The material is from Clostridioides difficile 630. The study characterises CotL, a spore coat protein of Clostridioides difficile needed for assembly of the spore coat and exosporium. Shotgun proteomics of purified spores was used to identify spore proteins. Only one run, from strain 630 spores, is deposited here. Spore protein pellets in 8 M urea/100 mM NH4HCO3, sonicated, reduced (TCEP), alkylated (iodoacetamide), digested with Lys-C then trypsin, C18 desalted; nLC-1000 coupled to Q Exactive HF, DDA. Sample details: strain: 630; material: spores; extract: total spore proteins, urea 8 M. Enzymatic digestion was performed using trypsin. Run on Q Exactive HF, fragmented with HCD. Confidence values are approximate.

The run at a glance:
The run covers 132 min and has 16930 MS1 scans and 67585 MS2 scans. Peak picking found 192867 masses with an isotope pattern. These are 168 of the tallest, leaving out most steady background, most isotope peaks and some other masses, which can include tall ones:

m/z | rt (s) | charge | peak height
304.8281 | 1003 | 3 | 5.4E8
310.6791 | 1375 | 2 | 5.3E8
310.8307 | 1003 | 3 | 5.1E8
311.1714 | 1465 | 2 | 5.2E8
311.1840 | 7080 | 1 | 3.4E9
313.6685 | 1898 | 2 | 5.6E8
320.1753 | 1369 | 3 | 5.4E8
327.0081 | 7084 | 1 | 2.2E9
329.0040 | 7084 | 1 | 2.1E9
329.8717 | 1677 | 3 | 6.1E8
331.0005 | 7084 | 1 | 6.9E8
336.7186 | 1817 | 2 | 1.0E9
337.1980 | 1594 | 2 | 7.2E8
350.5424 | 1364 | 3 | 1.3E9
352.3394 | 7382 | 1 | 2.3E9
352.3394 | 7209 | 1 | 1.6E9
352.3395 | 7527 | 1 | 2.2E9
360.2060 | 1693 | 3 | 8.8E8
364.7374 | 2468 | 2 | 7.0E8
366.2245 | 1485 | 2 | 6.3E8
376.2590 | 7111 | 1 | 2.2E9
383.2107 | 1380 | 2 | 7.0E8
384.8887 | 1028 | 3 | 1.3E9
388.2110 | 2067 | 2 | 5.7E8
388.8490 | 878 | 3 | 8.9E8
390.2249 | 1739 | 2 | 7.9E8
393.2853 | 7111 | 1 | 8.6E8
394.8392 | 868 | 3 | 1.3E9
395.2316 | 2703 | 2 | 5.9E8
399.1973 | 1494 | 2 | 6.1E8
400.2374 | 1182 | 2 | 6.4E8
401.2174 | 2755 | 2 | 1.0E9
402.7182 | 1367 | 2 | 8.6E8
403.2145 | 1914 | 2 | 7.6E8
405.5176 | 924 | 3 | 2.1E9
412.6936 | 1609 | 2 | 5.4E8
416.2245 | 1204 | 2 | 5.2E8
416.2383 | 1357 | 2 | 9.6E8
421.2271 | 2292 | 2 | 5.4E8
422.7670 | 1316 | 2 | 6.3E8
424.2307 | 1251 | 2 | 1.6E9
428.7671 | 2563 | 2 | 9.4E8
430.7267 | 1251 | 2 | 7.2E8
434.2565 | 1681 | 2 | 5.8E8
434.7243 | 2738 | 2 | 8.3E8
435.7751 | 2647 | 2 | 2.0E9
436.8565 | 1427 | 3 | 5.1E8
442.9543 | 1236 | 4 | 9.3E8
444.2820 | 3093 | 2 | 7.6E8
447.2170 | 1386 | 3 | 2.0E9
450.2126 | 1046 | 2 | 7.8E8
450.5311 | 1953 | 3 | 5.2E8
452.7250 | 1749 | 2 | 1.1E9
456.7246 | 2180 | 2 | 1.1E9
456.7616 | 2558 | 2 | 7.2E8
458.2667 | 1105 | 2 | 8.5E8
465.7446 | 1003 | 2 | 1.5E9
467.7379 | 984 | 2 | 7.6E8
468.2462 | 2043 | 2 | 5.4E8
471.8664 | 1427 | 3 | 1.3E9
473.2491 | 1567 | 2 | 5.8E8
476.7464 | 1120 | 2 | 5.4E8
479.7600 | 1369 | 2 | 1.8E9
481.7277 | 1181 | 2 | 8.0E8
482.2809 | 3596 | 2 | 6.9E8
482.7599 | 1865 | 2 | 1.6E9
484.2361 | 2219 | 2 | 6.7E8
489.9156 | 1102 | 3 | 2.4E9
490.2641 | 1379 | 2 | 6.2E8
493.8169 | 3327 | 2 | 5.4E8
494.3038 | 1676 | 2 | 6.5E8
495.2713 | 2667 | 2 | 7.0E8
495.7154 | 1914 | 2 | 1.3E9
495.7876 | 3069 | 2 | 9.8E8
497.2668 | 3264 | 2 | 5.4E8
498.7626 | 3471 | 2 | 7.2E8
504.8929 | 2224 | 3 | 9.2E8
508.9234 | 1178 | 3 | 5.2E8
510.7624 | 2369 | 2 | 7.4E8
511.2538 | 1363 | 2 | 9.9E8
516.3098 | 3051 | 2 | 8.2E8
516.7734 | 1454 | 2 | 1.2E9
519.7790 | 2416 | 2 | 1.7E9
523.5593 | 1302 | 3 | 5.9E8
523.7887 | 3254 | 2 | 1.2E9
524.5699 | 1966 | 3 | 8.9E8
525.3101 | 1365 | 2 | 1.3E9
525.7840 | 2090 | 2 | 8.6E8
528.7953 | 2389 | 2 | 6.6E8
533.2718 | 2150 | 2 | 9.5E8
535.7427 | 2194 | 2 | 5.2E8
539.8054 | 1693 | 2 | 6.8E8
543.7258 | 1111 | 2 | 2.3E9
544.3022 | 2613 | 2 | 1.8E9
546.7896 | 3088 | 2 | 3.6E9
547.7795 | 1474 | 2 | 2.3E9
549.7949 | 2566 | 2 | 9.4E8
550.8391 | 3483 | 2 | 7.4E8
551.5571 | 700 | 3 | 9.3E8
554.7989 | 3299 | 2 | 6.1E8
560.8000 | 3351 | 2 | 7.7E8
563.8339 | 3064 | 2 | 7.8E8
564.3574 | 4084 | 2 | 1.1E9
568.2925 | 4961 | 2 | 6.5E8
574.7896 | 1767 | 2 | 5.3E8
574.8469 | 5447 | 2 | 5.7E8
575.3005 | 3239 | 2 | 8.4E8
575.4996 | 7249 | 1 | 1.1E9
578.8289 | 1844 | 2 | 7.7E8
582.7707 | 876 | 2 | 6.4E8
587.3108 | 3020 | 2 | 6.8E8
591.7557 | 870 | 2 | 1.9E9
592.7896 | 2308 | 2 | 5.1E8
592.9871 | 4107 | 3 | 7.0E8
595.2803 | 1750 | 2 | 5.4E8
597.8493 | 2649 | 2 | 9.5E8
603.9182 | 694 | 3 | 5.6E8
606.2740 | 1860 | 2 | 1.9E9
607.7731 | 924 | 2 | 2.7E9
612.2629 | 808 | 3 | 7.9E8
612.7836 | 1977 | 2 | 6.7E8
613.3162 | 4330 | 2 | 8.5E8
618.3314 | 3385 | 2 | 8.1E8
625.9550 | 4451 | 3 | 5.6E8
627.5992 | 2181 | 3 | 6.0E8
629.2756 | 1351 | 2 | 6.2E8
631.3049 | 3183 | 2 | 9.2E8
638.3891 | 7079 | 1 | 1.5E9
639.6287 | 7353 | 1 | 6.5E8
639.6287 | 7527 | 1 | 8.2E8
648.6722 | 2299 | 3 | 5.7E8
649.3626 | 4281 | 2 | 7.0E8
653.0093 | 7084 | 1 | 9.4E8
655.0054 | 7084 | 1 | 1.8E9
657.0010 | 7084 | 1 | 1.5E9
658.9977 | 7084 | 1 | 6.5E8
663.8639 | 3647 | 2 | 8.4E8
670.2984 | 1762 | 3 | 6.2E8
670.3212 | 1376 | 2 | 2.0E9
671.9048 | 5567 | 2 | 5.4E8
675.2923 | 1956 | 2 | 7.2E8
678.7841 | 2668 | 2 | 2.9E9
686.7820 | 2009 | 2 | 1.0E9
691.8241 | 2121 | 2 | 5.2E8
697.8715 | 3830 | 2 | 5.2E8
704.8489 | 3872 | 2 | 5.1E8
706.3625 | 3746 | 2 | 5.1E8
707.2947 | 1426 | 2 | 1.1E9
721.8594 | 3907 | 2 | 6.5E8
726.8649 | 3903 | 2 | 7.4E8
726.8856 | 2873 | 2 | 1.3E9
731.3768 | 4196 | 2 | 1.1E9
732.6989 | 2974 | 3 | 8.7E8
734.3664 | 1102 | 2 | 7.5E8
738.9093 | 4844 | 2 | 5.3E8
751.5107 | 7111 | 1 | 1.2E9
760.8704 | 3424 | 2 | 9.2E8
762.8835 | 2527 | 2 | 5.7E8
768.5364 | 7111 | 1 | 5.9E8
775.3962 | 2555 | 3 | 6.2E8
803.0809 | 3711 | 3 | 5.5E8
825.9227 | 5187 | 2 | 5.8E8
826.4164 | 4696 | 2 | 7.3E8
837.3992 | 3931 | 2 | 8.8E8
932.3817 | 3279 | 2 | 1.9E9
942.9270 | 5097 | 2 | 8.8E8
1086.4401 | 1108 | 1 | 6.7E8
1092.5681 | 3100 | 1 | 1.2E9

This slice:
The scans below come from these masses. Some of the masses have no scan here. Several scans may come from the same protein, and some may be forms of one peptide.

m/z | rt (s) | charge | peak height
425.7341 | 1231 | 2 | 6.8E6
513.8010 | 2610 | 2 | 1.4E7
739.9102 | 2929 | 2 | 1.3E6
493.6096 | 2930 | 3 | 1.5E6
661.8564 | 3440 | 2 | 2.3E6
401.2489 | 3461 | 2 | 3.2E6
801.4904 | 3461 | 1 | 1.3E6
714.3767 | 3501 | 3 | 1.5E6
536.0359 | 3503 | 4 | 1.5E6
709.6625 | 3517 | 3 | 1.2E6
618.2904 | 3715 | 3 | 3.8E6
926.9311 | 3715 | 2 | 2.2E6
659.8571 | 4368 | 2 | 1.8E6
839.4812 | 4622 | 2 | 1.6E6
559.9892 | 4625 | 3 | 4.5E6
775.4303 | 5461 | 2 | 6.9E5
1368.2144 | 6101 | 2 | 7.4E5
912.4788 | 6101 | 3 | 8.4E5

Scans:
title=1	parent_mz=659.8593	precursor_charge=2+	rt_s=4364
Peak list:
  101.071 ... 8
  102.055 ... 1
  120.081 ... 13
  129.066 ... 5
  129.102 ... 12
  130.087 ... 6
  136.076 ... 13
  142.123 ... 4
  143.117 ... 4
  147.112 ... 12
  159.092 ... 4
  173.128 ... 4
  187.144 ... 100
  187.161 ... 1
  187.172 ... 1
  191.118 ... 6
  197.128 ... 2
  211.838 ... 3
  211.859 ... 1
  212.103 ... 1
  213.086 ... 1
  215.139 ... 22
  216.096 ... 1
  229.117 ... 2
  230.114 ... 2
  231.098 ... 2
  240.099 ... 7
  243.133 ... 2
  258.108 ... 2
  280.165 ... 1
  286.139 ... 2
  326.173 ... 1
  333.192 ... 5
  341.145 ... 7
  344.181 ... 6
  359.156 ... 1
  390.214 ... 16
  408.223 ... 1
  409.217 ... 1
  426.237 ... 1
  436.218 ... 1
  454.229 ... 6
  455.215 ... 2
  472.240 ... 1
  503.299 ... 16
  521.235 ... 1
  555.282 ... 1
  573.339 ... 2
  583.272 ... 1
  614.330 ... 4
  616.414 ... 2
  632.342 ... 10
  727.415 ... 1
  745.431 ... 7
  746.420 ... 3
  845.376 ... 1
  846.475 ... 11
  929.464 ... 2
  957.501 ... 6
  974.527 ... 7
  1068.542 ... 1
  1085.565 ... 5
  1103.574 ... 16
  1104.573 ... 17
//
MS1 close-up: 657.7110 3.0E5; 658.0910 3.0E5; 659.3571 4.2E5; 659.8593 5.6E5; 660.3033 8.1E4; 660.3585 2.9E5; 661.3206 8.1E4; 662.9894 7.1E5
Assigned peaks: 147.112 -> y1 +K; 333.192 -> y2 +W; 390.214 -> y3 +G; 503.299 -> y4 +I; 632.342 -> y5 +E; 745.431 -> y6 +L; 846.475 -> y7 +T; 974.527 -> y8 +Q; 1103.574 -> y9 +E; 215.139 -> b2 +TI; 344.181 -> b3 +E; 472.240 -> b4 +Q; 129.102 -> y1-H2O; 130.087 -> y1-NH3; 614.330 -> y5-H2O; 727.415 -> y6-H2O; 957.501 -> y8-NH3; 1085.565 -> y9-H2O; 197.128 -> b2-H2O; 326.173 -> b3-H2O; 454.229 -> b4-H2O; 455.215 -> b4-NH3; 555.282 -> b5-H2O; 187.144 -> a2; 212.103 -> int QT-H2O; 230.114 -> int QT; 240.099 -> int EQ-H2O; 243.133 -> int IE; 258.108 -> int EQ; 341.145 -> int EQT-H2O; 359.156 -> int EQT; 101.071 -> immonium Q; 102.055 -> immonium E; 159.092 -> immonium W; 1104.573 -> y9 13C
Candidates, best first:
1. TIEQTLEIGWK picked at isotope +1	99%

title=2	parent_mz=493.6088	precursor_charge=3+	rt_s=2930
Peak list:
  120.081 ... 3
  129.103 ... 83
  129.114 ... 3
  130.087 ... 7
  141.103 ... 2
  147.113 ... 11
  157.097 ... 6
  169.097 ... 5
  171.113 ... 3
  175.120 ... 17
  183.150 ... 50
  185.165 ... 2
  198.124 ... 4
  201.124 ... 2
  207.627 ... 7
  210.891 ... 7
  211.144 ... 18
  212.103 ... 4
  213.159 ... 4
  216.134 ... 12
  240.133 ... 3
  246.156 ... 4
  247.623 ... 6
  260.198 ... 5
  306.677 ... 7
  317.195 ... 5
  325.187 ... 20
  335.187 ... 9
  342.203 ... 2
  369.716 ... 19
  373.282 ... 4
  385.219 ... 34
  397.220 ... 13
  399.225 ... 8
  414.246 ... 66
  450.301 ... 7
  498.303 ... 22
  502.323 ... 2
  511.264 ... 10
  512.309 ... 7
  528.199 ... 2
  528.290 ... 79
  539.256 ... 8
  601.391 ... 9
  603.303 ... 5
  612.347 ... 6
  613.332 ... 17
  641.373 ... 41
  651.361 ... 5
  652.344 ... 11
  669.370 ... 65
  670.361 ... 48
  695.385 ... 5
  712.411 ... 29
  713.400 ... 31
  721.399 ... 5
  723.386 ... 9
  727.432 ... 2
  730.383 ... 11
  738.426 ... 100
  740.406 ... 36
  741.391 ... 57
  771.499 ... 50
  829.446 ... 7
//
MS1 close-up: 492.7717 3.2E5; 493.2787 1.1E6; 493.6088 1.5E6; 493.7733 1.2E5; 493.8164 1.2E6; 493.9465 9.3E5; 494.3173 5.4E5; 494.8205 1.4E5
Assigned peaks: 175.120 -> y1 +R; 246.156 -> y2 +A; 317.195 -> y3 +A; 414.246 -> y4 +P; 207.627 -> y4^2; 528.290 -> y5 +N; 641.373 -> y6 +I; 738.426 -> y7 +P; 369.716 -> y7^2; 385.219 -> b3 +RLD; 498.303 -> b4 +I; 612.347 -> b5 +N; 306.677 -> b5^2; 669.370 -> b6 +G; 335.187 -> b6^2; 740.406 -> b7 +A; 397.220 -> y4-NH3; 511.264 -> y5-NH3; 721.399 -> y7-NH3; 651.361 -> b6-H2O; 652.344 -> b6-NH3; 723.386 -> b7-NH3; 129.114 -> a1; 712.411 -> a7; 141.103 -> int AP-CO; 169.097 -> int AP; 183.150 -> int PI-CO; 211.144 -> int PI; 212.103 -> int NP; 240.133 -> int PAA; 325.187 -> int PIN; 342.203 -> int LDI
Candidates, best first:
1. RLDINGAPINPAAR picked at isotope +1	45%
2. RLDIN(+0.98)GAPINPAAR	15%

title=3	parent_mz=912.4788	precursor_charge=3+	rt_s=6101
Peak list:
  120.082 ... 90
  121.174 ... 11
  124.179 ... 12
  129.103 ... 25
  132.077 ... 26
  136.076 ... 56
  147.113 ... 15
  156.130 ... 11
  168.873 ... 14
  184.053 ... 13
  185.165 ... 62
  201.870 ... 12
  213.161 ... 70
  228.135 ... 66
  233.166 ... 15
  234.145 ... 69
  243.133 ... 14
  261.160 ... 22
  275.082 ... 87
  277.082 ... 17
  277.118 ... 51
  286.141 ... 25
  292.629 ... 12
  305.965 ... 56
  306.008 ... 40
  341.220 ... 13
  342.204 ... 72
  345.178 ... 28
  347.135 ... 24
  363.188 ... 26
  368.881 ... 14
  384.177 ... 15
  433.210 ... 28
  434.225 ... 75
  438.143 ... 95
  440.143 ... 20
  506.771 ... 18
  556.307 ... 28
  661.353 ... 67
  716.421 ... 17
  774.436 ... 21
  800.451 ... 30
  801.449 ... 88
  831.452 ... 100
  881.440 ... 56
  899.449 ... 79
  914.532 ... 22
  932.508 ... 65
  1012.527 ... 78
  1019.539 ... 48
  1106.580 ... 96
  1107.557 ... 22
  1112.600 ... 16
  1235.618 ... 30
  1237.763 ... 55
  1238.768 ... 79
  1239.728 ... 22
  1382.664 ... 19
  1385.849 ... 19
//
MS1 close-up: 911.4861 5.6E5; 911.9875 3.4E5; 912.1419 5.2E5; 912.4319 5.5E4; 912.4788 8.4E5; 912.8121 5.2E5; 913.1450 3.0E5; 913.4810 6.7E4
Assigned peaks: 147.113 -> y1 +K; 234.145 -> y2 +S; 363.188 -> y3 +E; 434.225 -> y4 +A; 661.353 -> y6 +NL; 774.436 -> y7 +I; 831.452 -> y8 +G; 932.508 -> y9 +T; 1019.539 -> y10 +S; 1106.580 -> y11 +S; 1235.618 -> y12 +E; 1382.664 -> y13 +F; 213.161 -> b2 +VL; 342.204 -> b3 +E; 899.449 -> b9; 1012.527 -> b10 +L; 129.103 -> y1-H2O; 345.178 -> y3-H2O; 881.440 -> b9-H2O; 185.165 -> a2; 228.135 -> int VQ; 233.166 -> int LF-CO; 243.133 -> int LE; 261.160 -> int LF; 277.118 -> int FE; 341.220 -> int LVQ; 120.082 -> immonium F
Candidates, best first:
1. VLEVNGDTALVQLFESSTGINLAESK picked at isotope +1	99%

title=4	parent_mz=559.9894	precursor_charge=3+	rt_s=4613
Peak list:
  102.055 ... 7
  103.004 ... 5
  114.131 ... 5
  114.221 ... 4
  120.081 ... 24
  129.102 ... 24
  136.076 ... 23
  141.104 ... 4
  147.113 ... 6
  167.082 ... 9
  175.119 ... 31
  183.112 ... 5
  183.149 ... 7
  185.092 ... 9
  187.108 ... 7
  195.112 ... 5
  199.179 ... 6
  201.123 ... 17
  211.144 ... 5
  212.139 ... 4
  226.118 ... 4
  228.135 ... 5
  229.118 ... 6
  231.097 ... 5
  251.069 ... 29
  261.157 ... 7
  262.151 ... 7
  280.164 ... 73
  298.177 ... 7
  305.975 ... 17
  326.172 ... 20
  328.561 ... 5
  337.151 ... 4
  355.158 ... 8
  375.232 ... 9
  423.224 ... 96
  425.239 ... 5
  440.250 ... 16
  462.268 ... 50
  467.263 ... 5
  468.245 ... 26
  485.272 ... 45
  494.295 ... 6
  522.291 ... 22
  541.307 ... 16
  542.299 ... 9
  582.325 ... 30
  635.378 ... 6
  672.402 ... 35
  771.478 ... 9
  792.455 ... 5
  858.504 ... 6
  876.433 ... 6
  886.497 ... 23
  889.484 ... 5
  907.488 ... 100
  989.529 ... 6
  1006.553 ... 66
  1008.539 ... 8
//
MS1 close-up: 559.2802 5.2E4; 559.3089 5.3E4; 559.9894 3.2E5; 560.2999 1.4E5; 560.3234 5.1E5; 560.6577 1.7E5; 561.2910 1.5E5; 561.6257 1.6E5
Assigned peaks: 175.119 -> y1 +R; 262.151 -> y2 +S; 375.232 -> y3 +L; 462.268 -> y4 +S; 280.164 -> y5^2 +P; 672.402 -> y6 +L; 771.478 -> y7 +V; 886.497 -> y8 +D; 485.272 -> b4; 582.325 -> b5 +P; 792.455 -> b7 +PI; 907.488 -> b8 +D; 1006.553 -> b9 +V; 541.307 -> y5-H2O; 542.299 -> y5-NH3; 226.118 -> b2-H2O; 467.263 -> b4-H2O; 468.245 -> b4-NH3; 889.484 -> b8-H2O; 989.529 -> b9-NH3; 167.082 -> int PS-H2O; 183.112 -> int SL-H2O; 183.149 -> int PI-CO; 185.092 -> int PS; 195.112 -> int PP; 201.123 -> int SL; 211.144 -> int PI; 229.118 -> int DI; 298.177 -> int LPS; 326.172 -> int PID; 423.224 -> int PPID; 425.239 -> int PIDV; 522.291 -> int PPIDV; 635.378 -> int PPIDVL
Candidates, best first:
1. KDIQPPIDVLPSLSR	99%

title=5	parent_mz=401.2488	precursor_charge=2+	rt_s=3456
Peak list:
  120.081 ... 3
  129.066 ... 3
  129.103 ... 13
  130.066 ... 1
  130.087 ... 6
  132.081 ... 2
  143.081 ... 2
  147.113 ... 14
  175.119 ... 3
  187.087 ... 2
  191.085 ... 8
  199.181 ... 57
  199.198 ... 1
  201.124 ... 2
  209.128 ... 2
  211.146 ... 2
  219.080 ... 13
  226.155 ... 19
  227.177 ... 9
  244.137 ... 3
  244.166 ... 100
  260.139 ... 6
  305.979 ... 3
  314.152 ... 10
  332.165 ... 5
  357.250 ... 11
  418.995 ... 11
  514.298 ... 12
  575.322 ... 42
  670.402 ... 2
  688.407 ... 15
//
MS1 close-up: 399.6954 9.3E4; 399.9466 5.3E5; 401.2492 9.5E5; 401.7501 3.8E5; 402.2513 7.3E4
Assigned peaks: 147.113 -> y1 +K; 244.166 -> y2 +P; 357.250 -> y3 +L; 575.322 -> y5 +SM; 688.407 -> y6 +L; 227.177 -> b2 +LL; 129.103 -> y1-H2O; 130.087 -> y1-NH3; 226.155 -> y2-H2O; 670.402 -> y6-H2O; 199.181 -> a2; 191.085 -> int SM-CO; 201.124 -> int LS; 211.146 -> int LP; 219.080 -> int SM; 314.152 -> int LSM-H2O; 332.165 -> int LSM
Candidates, best first:
1. LLSMLPK	85%

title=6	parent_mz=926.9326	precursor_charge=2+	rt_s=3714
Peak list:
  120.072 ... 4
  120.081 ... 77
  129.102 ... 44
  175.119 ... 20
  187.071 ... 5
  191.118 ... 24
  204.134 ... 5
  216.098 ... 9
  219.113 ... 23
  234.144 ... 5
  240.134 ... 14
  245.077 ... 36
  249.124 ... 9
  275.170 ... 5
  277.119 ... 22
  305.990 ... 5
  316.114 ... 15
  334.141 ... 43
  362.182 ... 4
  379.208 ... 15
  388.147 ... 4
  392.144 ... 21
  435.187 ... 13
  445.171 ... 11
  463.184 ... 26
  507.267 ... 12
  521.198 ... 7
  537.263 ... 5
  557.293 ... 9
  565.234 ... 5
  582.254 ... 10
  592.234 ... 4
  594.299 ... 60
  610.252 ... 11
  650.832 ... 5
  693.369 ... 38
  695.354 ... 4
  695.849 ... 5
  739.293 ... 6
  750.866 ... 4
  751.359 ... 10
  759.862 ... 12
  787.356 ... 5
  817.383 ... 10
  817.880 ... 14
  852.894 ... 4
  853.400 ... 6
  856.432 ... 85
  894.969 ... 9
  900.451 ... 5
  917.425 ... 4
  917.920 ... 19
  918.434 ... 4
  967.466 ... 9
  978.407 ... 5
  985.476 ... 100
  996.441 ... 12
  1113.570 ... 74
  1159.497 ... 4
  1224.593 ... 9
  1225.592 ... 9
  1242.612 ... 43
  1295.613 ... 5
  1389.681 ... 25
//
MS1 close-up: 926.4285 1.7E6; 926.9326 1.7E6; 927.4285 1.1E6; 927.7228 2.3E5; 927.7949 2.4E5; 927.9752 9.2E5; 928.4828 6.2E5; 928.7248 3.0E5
Assigned peaks: 175.119 -> y1 +R; 379.208 -> y3 +GF; 507.267 -> y4 +Q; 594.299 -> y5 +S; 693.369 -> y6 +V; 856.432 -> y7 +Y; 985.476 -> y8 +E; 1113.570 -> y9 +K; 557.293 -> y9^2; 1242.612 -> y10 +E; 1389.681 -> y11 +F; 759.862 -> y12^2 +E; 817.383 -> y13^2 +D; 852.894 -> y14^2 +A; 219.113 -> b2 +FA; 334.141 -> b3 +D; 463.184 -> b4 +E; 610.252 -> b5 +F; 739.293 -> b6 +E; 996.441 -> b8 +KE; 1159.497 -> b9 +Y; 362.182 -> y3-NH3; 967.466 -> y8-H2O; 1224.593 -> y10-H2O; 1225.592 -> y10-NH3; 750.866 -> y12-H2O^2; 751.359 -> y12-NH3^2; 445.171 -> b4-H2O; 191.118 -> a2; 435.187 -> a4; 582.254 -> a5; 917.425 -> p-H2O^2; 917.920 -> p-NH3^2; 187.071 -> int AD; 216.098 -> int SQ; 245.077 -> int DE; 249.124 -> int EF-CO; 277.119 -> int EF; 316.114 -> int ADE; 392.144 -> int DEF; 120.081 -> immonium F; 817.880 -> y13^2 13C; 853.400 -> y14^2 13C
Candidates, best first:
1. FADEFEKEYVSQGFR picked at isotope +1	99%

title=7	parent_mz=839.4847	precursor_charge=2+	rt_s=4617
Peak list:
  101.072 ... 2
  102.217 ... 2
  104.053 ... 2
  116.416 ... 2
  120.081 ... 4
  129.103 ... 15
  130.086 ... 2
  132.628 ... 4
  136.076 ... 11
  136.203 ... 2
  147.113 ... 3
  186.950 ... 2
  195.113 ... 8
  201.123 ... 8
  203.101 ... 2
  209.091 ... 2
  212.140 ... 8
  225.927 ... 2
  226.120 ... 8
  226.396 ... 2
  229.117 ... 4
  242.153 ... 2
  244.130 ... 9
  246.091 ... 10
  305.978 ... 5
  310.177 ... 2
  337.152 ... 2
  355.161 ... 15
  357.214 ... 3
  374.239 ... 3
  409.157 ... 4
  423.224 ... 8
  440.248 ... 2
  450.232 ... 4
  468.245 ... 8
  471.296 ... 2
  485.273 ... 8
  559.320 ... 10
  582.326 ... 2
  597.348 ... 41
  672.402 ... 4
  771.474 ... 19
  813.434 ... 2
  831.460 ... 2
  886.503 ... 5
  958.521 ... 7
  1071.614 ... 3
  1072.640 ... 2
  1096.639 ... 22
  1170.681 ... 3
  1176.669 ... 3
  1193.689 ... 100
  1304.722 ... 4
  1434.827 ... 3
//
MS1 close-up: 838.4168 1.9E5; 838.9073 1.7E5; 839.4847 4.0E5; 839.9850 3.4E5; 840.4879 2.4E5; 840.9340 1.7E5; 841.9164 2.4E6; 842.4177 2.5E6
The same neutral mass as scan 4, in a different charge state and at about the same time. The peaks in common include scan 4's b4, b5, y6, y7 and y8.
Assigned peaks: 559.320 -> y5; 672.402 -> y6 +L; 771.474 -> y7 +V; 886.503 -> y8 +D; 1096.639 -> y10 +PI; 1193.689 -> y11 +P; 597.348 -> y11^2; 1434.827 -> y13 +IQ; 244.130 -> b2 +KD; 357.214 -> b3 +I; 485.273 -> b4 +Q; 582.326 -> b5 +P; 1176.669 -> y11-NH3; 1304.722 -> y12-NH3; 226.120 -> b2-H2O; 468.245 -> b4-NH3; 195.113 -> int PP; 201.123 -> int SL; 229.117 -> int DI; 242.153 -> int IQ; 423.224 -> int PPID; 101.072 -> immonium Q
Candidates, best first:
1. KDIQPPIDVLPSLSR	90%

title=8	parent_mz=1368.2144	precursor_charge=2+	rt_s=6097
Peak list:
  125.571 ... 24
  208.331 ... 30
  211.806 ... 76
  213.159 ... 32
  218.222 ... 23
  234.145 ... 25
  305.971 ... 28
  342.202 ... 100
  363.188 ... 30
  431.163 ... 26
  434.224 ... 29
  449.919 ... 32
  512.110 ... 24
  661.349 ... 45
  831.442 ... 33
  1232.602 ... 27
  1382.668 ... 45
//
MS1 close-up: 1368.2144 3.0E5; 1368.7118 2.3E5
Assigned peaks: 234.145 -> y2 +SK; 363.188 -> y3 +E; 434.224 -> y4 +A; 661.349 -> y6 +NL; 831.442 -> y8 +GI; 1382.668 -> y13; 213.159 -> b2 +VL; 342.202 -> b3 +E
Candidates, best first:
1. VLEVNGDTALVQLFESSTGINLAESK picked at isotope +1	85%

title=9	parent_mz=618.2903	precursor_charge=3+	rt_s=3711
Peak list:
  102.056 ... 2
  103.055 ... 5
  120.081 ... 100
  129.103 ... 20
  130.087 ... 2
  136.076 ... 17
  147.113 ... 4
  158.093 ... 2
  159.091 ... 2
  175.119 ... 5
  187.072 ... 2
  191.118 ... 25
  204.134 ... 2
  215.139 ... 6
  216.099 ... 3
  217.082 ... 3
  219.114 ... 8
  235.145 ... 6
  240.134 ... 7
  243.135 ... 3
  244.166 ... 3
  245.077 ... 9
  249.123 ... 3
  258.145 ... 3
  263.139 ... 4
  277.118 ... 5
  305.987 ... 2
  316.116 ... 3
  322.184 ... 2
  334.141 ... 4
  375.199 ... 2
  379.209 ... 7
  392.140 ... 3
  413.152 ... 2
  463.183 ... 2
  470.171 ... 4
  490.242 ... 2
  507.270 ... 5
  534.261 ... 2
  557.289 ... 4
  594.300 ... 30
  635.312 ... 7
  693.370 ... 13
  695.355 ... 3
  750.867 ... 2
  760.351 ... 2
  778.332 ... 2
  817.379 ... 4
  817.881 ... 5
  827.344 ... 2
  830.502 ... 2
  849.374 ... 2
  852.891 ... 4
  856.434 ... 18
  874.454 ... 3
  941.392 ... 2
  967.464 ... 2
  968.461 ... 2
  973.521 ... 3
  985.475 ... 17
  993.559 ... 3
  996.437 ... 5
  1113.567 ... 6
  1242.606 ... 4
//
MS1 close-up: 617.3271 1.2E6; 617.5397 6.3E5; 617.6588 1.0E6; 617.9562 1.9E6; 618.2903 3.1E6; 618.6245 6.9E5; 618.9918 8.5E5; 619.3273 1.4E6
Assigned peaks: 175.119 -> y1 +R; 322.184 -> y2 +F; 379.209 -> y3 +G; 507.270 -> y4 +Q; 594.300 -> y5 +S; 693.370 -> y6 +V; 856.434 -> y7 +Y; 985.475 -> y8 +E; 1113.567 -> y9 +K; 557.289 -> y9^2; 1242.606 -> y10 +E; 817.379 -> y13^2 +DEF; 852.891 -> y14^2 +A; 219.114 -> b2 +FA; 334.141 -> b3 +D; 463.183 -> b4 +E; 996.437 -> b8; 158.093 -> y1-NH3; 490.242 -> y4-NH3; 967.464 -> y8-H2O; 750.867 -> y12-H2O^2; 849.374 -> b7-H2O; 191.118 -> a2; 187.072 -> int AD; 216.099 -> int SQ; 217.082 -> int DE-CO; 235.145 -> int YV-CO; 240.134 -> int EK-H2O; 245.077 -> int DE; 249.123 -> int EF-CO; 258.145 -> int EK; 263.139 -> int YV; 277.118 -> int EF; 316.116 -> int ADE; 102.056 -> immonium E; 120.081 -> immonium F; 136.076 -> immonium Y; 817.881 -> y13^2 13C; 968.461 -> y8-H2O 13C
Candidates, best first:
1. FADEFEKEYVSQGFR picked at isotope +1	99%

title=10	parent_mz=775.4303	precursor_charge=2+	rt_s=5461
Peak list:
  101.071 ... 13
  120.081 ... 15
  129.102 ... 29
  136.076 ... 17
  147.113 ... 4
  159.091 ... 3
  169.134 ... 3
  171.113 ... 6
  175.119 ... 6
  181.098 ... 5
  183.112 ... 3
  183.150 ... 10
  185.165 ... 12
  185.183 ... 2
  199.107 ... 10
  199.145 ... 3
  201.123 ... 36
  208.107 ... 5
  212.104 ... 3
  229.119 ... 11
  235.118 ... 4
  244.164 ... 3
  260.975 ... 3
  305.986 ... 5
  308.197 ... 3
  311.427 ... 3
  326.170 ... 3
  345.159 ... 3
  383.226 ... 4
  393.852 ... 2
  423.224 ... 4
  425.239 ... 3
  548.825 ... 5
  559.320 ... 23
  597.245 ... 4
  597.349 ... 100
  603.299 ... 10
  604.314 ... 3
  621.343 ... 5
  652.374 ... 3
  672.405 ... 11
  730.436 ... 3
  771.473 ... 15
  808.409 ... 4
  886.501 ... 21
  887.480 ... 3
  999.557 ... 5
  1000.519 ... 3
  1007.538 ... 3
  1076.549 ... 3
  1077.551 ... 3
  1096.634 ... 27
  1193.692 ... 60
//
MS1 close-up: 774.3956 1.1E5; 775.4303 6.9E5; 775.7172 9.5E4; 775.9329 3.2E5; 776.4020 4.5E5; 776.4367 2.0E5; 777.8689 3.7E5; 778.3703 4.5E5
Relative to scan 4, this peptide measures about 128.10 Da lighter. Shared peaks include that scan's y1, y6, y7 and y8.
Assigned peaks: 175.119 -> y1 +R; 559.320 -> y5; 672.405 -> y6 +L; 771.473 -> y7 +V; 886.501 -> y8 +D; 1096.634 -> y10 +PI; 548.825 -> y10^2; 1193.692 -> y11 +P; 597.349 -> y11^2; 229.119 -> b2 +DI; 652.374 -> y12-H2O^2; 201.123 -> a2; 308.197 -> int PPI; 326.170 -> int PID; 423.224 -> int PPID; 425.239 -> int PIDV; 101.071 -> immonium Q
Candidates, best first:
1. DIQPPIDVLPSLSR	98%

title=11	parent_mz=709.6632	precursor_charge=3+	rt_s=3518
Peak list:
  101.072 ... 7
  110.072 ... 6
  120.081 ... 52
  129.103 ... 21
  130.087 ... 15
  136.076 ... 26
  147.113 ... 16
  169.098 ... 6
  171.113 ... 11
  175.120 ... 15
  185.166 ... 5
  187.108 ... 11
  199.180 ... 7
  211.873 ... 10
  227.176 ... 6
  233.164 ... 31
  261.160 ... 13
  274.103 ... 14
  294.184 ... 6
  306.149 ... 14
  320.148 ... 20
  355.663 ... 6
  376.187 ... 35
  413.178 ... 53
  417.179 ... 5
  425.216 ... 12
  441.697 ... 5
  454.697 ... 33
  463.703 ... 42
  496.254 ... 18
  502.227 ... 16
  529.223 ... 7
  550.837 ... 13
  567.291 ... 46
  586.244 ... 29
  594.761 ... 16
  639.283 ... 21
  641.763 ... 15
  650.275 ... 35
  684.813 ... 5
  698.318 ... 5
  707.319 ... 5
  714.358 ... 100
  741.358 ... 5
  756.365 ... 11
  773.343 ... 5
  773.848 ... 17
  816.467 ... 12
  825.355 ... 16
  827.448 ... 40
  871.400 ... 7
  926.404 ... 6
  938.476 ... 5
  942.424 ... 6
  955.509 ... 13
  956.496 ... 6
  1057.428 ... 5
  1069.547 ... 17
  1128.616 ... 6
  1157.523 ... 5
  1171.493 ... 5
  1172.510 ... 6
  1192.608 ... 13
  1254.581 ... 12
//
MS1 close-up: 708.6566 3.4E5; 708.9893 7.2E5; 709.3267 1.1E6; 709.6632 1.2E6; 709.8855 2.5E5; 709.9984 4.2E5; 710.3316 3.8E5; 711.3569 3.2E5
Assigned peaks: 175.120 -> y1 +R; 425.216 -> y3 +YS; 496.254 -> y4 +A; 567.291 -> y5 +A; 714.358 -> y6 +F; 827.448 -> y7 +L; 955.509 -> y8 +Q; 1069.547 -> y9 +N; 502.227 -> b4; 639.283 -> b5 +H; 320.148 -> b5^2; 355.663 -> b6^2 +A; 825.355 -> b7 +D; 413.178 -> b7^2; 926.404 -> b8 +T; 463.703 -> b8^2; 1057.428 -> b9 +M; 529.223 -> b9^2; 1171.493 -> b10 +N; 586.244 -> b10^2; 650.275 -> b11^2 +Q; 938.476 -> y8-NH3; 454.697 -> b8-H2O^2; 641.763 -> b11-NH3^2; 233.164 -> int LF-CO; 261.160 -> int LF; 306.149 -> int AAY; 101.072 -> immonium Q; 110.072 -> immonium H; 120.081 -> immonium F; 136.076 -> immonium Y
Candidates, best first:
1. TREDHADTMNQLFAAYSR picked at isotope +1	99%

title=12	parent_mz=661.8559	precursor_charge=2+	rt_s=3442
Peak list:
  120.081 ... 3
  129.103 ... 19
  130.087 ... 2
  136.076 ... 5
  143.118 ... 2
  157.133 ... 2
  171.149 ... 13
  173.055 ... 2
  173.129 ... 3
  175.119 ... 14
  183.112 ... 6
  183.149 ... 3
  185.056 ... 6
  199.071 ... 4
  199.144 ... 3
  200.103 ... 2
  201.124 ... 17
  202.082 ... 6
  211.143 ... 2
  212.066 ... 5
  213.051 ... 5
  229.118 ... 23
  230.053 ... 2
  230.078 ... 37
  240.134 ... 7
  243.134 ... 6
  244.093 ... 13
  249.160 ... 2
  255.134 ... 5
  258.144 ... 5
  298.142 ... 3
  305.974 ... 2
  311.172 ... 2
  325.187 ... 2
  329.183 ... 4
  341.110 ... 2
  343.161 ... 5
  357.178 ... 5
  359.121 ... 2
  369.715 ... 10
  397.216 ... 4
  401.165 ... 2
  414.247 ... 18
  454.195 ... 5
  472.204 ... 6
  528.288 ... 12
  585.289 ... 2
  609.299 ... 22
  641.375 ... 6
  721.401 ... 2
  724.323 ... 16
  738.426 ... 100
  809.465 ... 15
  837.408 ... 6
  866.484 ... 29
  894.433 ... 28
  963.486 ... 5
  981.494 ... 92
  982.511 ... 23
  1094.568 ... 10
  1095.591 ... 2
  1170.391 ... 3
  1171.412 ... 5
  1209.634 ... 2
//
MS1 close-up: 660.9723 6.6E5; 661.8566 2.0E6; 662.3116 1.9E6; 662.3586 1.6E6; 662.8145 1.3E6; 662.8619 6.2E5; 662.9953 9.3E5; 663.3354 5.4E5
Assigned peaks: 175.119 -> y1 +R; 414.247 -> y4 +PAA; 528.288 -> y5 +N; 641.375 -> y6 +I; 738.426 -> y7 +P; 369.715 -> y7^2; 809.465 -> y8 +A; 866.484 -> y9 +G; 1209.634 -> y12 +DIN(+0.98); 229.118 -> b2 +LD; 585.289 -> b6; 397.216 -> y4-NH3; 721.401 -> y7-NH3; 201.124 -> a2; 173.055 -> int N(+0.98)G; 183.149 -> int PI-CO; 211.143 -> int PI; 240.134 -> int PAA; 244.093 -> int N(+0.98)GA; 325.187 -> int PIN; 357.178 -> int IN(+0.98)GA; 401.165 -> int DIN(+0.98)G
Candidates, best first:
1. LDIN(+0.98)GAPINPAAR	95%

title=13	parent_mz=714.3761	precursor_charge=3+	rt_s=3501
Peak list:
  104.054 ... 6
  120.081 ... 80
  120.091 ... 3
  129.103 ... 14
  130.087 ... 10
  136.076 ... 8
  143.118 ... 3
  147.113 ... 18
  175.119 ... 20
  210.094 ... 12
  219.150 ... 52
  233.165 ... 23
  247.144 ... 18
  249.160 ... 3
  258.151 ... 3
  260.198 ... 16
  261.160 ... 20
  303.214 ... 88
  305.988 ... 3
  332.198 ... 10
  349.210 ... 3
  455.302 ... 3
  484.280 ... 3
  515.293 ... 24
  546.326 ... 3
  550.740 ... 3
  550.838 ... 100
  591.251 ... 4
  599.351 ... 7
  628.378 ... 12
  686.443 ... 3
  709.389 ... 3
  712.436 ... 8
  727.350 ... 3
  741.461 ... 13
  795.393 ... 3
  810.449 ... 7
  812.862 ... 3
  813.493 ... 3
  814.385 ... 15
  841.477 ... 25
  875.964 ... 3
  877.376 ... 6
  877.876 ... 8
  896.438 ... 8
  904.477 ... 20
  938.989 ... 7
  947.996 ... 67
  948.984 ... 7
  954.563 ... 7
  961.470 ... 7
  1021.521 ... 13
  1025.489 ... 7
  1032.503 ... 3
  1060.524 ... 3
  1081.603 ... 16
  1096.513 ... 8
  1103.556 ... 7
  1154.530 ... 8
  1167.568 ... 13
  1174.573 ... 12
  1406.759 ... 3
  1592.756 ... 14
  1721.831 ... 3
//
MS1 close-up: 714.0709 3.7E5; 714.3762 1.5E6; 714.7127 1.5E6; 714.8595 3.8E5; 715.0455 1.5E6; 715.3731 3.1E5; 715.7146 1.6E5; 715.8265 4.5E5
Assigned peaks: 175.119 -> y1 +R; 303.214 -> y2 +K; 515.293 -> y4 +PD; 258.151 -> y4^2; 628.378 -> y5 +I; 741.461 -> y6 +I; 484.280 -> y8^2 +PE; 1081.603 -> y10 +GG; 1406.759 -> y13 +PID; 810.449 -> y15^2 +GR; 875.964 -> y16^2 +M; 904.477 -> y17^2 +G; 947.996 -> y18^2 +S; 1021.521 -> y19^2 +F; 247.144 -> b2 +VF; 1060.524 -> b10; 1174.573 -> b12 +GG; 938.989 -> y18-H2O^2; 219.150 -> a2; 104.054 -> immonium M; 120.081 -> immonium F
Candidates, best first:
1. VFSGMGRPIDGGPEIIPDKR	99%

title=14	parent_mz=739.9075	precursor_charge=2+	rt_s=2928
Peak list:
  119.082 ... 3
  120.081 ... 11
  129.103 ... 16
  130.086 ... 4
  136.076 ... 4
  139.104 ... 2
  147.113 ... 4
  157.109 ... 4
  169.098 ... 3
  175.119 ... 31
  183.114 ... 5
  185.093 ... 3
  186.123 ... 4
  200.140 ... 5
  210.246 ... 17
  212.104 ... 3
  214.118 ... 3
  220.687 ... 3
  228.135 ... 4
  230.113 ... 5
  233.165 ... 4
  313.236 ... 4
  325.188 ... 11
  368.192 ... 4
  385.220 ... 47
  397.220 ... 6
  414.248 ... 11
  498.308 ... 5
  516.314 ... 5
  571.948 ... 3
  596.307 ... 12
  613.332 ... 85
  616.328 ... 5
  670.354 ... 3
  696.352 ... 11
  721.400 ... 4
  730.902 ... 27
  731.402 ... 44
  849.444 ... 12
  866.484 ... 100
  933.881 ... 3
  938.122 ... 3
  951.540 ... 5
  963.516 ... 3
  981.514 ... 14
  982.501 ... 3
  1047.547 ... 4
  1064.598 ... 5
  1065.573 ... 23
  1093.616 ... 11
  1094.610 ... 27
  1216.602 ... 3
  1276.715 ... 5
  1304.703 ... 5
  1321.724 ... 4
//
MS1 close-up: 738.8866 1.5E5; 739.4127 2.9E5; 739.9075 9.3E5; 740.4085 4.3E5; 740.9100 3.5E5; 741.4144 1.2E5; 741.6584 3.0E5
Against scan 12, the neutral mass is about 156.10 Da heavier. The peaks in common include that scan's y1, y4 and y9. Shifted by that mass: scan 12's b2 to 385.220 (b3 here).
Assigned peaks: 175.119 -> y1 +R; 414.248 -> y4 +PAA; 866.484 -> y9; 981.514 -> y10 +N(+0.98); 1094.610 -> y11 +I; 385.220 -> b3 +RLD; 498.308 -> b4 +I; 613.332 -> b5 +N(+0.98); 670.354 -> b6 +G; 1065.573 -> b10; 1304.703 -> b13 +PAA; 157.109 -> y1-H2O; 397.220 -> y4-NH3; 721.400 -> y7-NH3; 368.192 -> b3-NH3; 596.307 -> b5-NH3; 730.902 -> p-H2O^2; 731.402 -> p-NH3^2; 169.098 -> int AP; 200.140 -> int IN-CO; 212.104 -> int NP; 228.135 -> int IN; 325.188 -> int PIN
Candidates, best first:
1. RLDIN(+0.98)GAPINPAAR	99%

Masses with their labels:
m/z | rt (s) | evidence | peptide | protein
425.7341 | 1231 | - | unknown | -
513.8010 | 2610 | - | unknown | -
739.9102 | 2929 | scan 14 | RLDIN(+0.98)GAPINPAAR | atpB
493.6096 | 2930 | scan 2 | RLDINGAPINPAAR picked at isotope +1 (only a guess) | atpB, if the peptide is right
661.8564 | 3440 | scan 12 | LDIN(+0.98)GAPINPAAR | atpB
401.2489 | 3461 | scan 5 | LLSMLPK | atpB
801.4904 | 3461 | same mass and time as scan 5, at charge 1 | LLSMLPK | atpB
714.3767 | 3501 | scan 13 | VFSGMGRPIDGGPEIIPDKR | atpB
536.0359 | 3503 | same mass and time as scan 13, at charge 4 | VFSGMGRPIDGGPEIIPDKR | atpB
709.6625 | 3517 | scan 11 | TREDHADTMNQLFAAYSR picked at isotope +1 | atpB
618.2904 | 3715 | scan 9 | FADEFEKEYVSQGFR picked at isotope +1 | atpB
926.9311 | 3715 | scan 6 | FADEFEKEYVSQGFR picked at isotope +1 | atpB
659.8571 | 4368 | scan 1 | TIEQTLEIGWK picked at isotope +1 | atpB
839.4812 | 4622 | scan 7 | KDIQPPIDVLPSLSR | atpB
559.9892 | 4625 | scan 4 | KDIQPPIDVLPSLSR | atpB
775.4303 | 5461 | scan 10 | DIQPPIDVLPSLSR | atpB
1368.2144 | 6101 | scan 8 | VLEVNGDTALVQLFESSTGINLAESK picked at isotope +1 | atpB
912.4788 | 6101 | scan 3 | VLEVNGDTALVQLFESSTGINLAESK picked at isotope +1 | atpB

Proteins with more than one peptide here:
- Scans 1, 3, 4, 5, 6, 7, 8, 9, 10, 11, 12, 13 and 14: 10 peptides of V-type ATP synthase beta chain (atpB, Q184E3). These scans cover residues 44-69, 89-121, 336-350, 361-378, 404-418 and 422-439 of its 457 residues. Scan 2 may belong here too.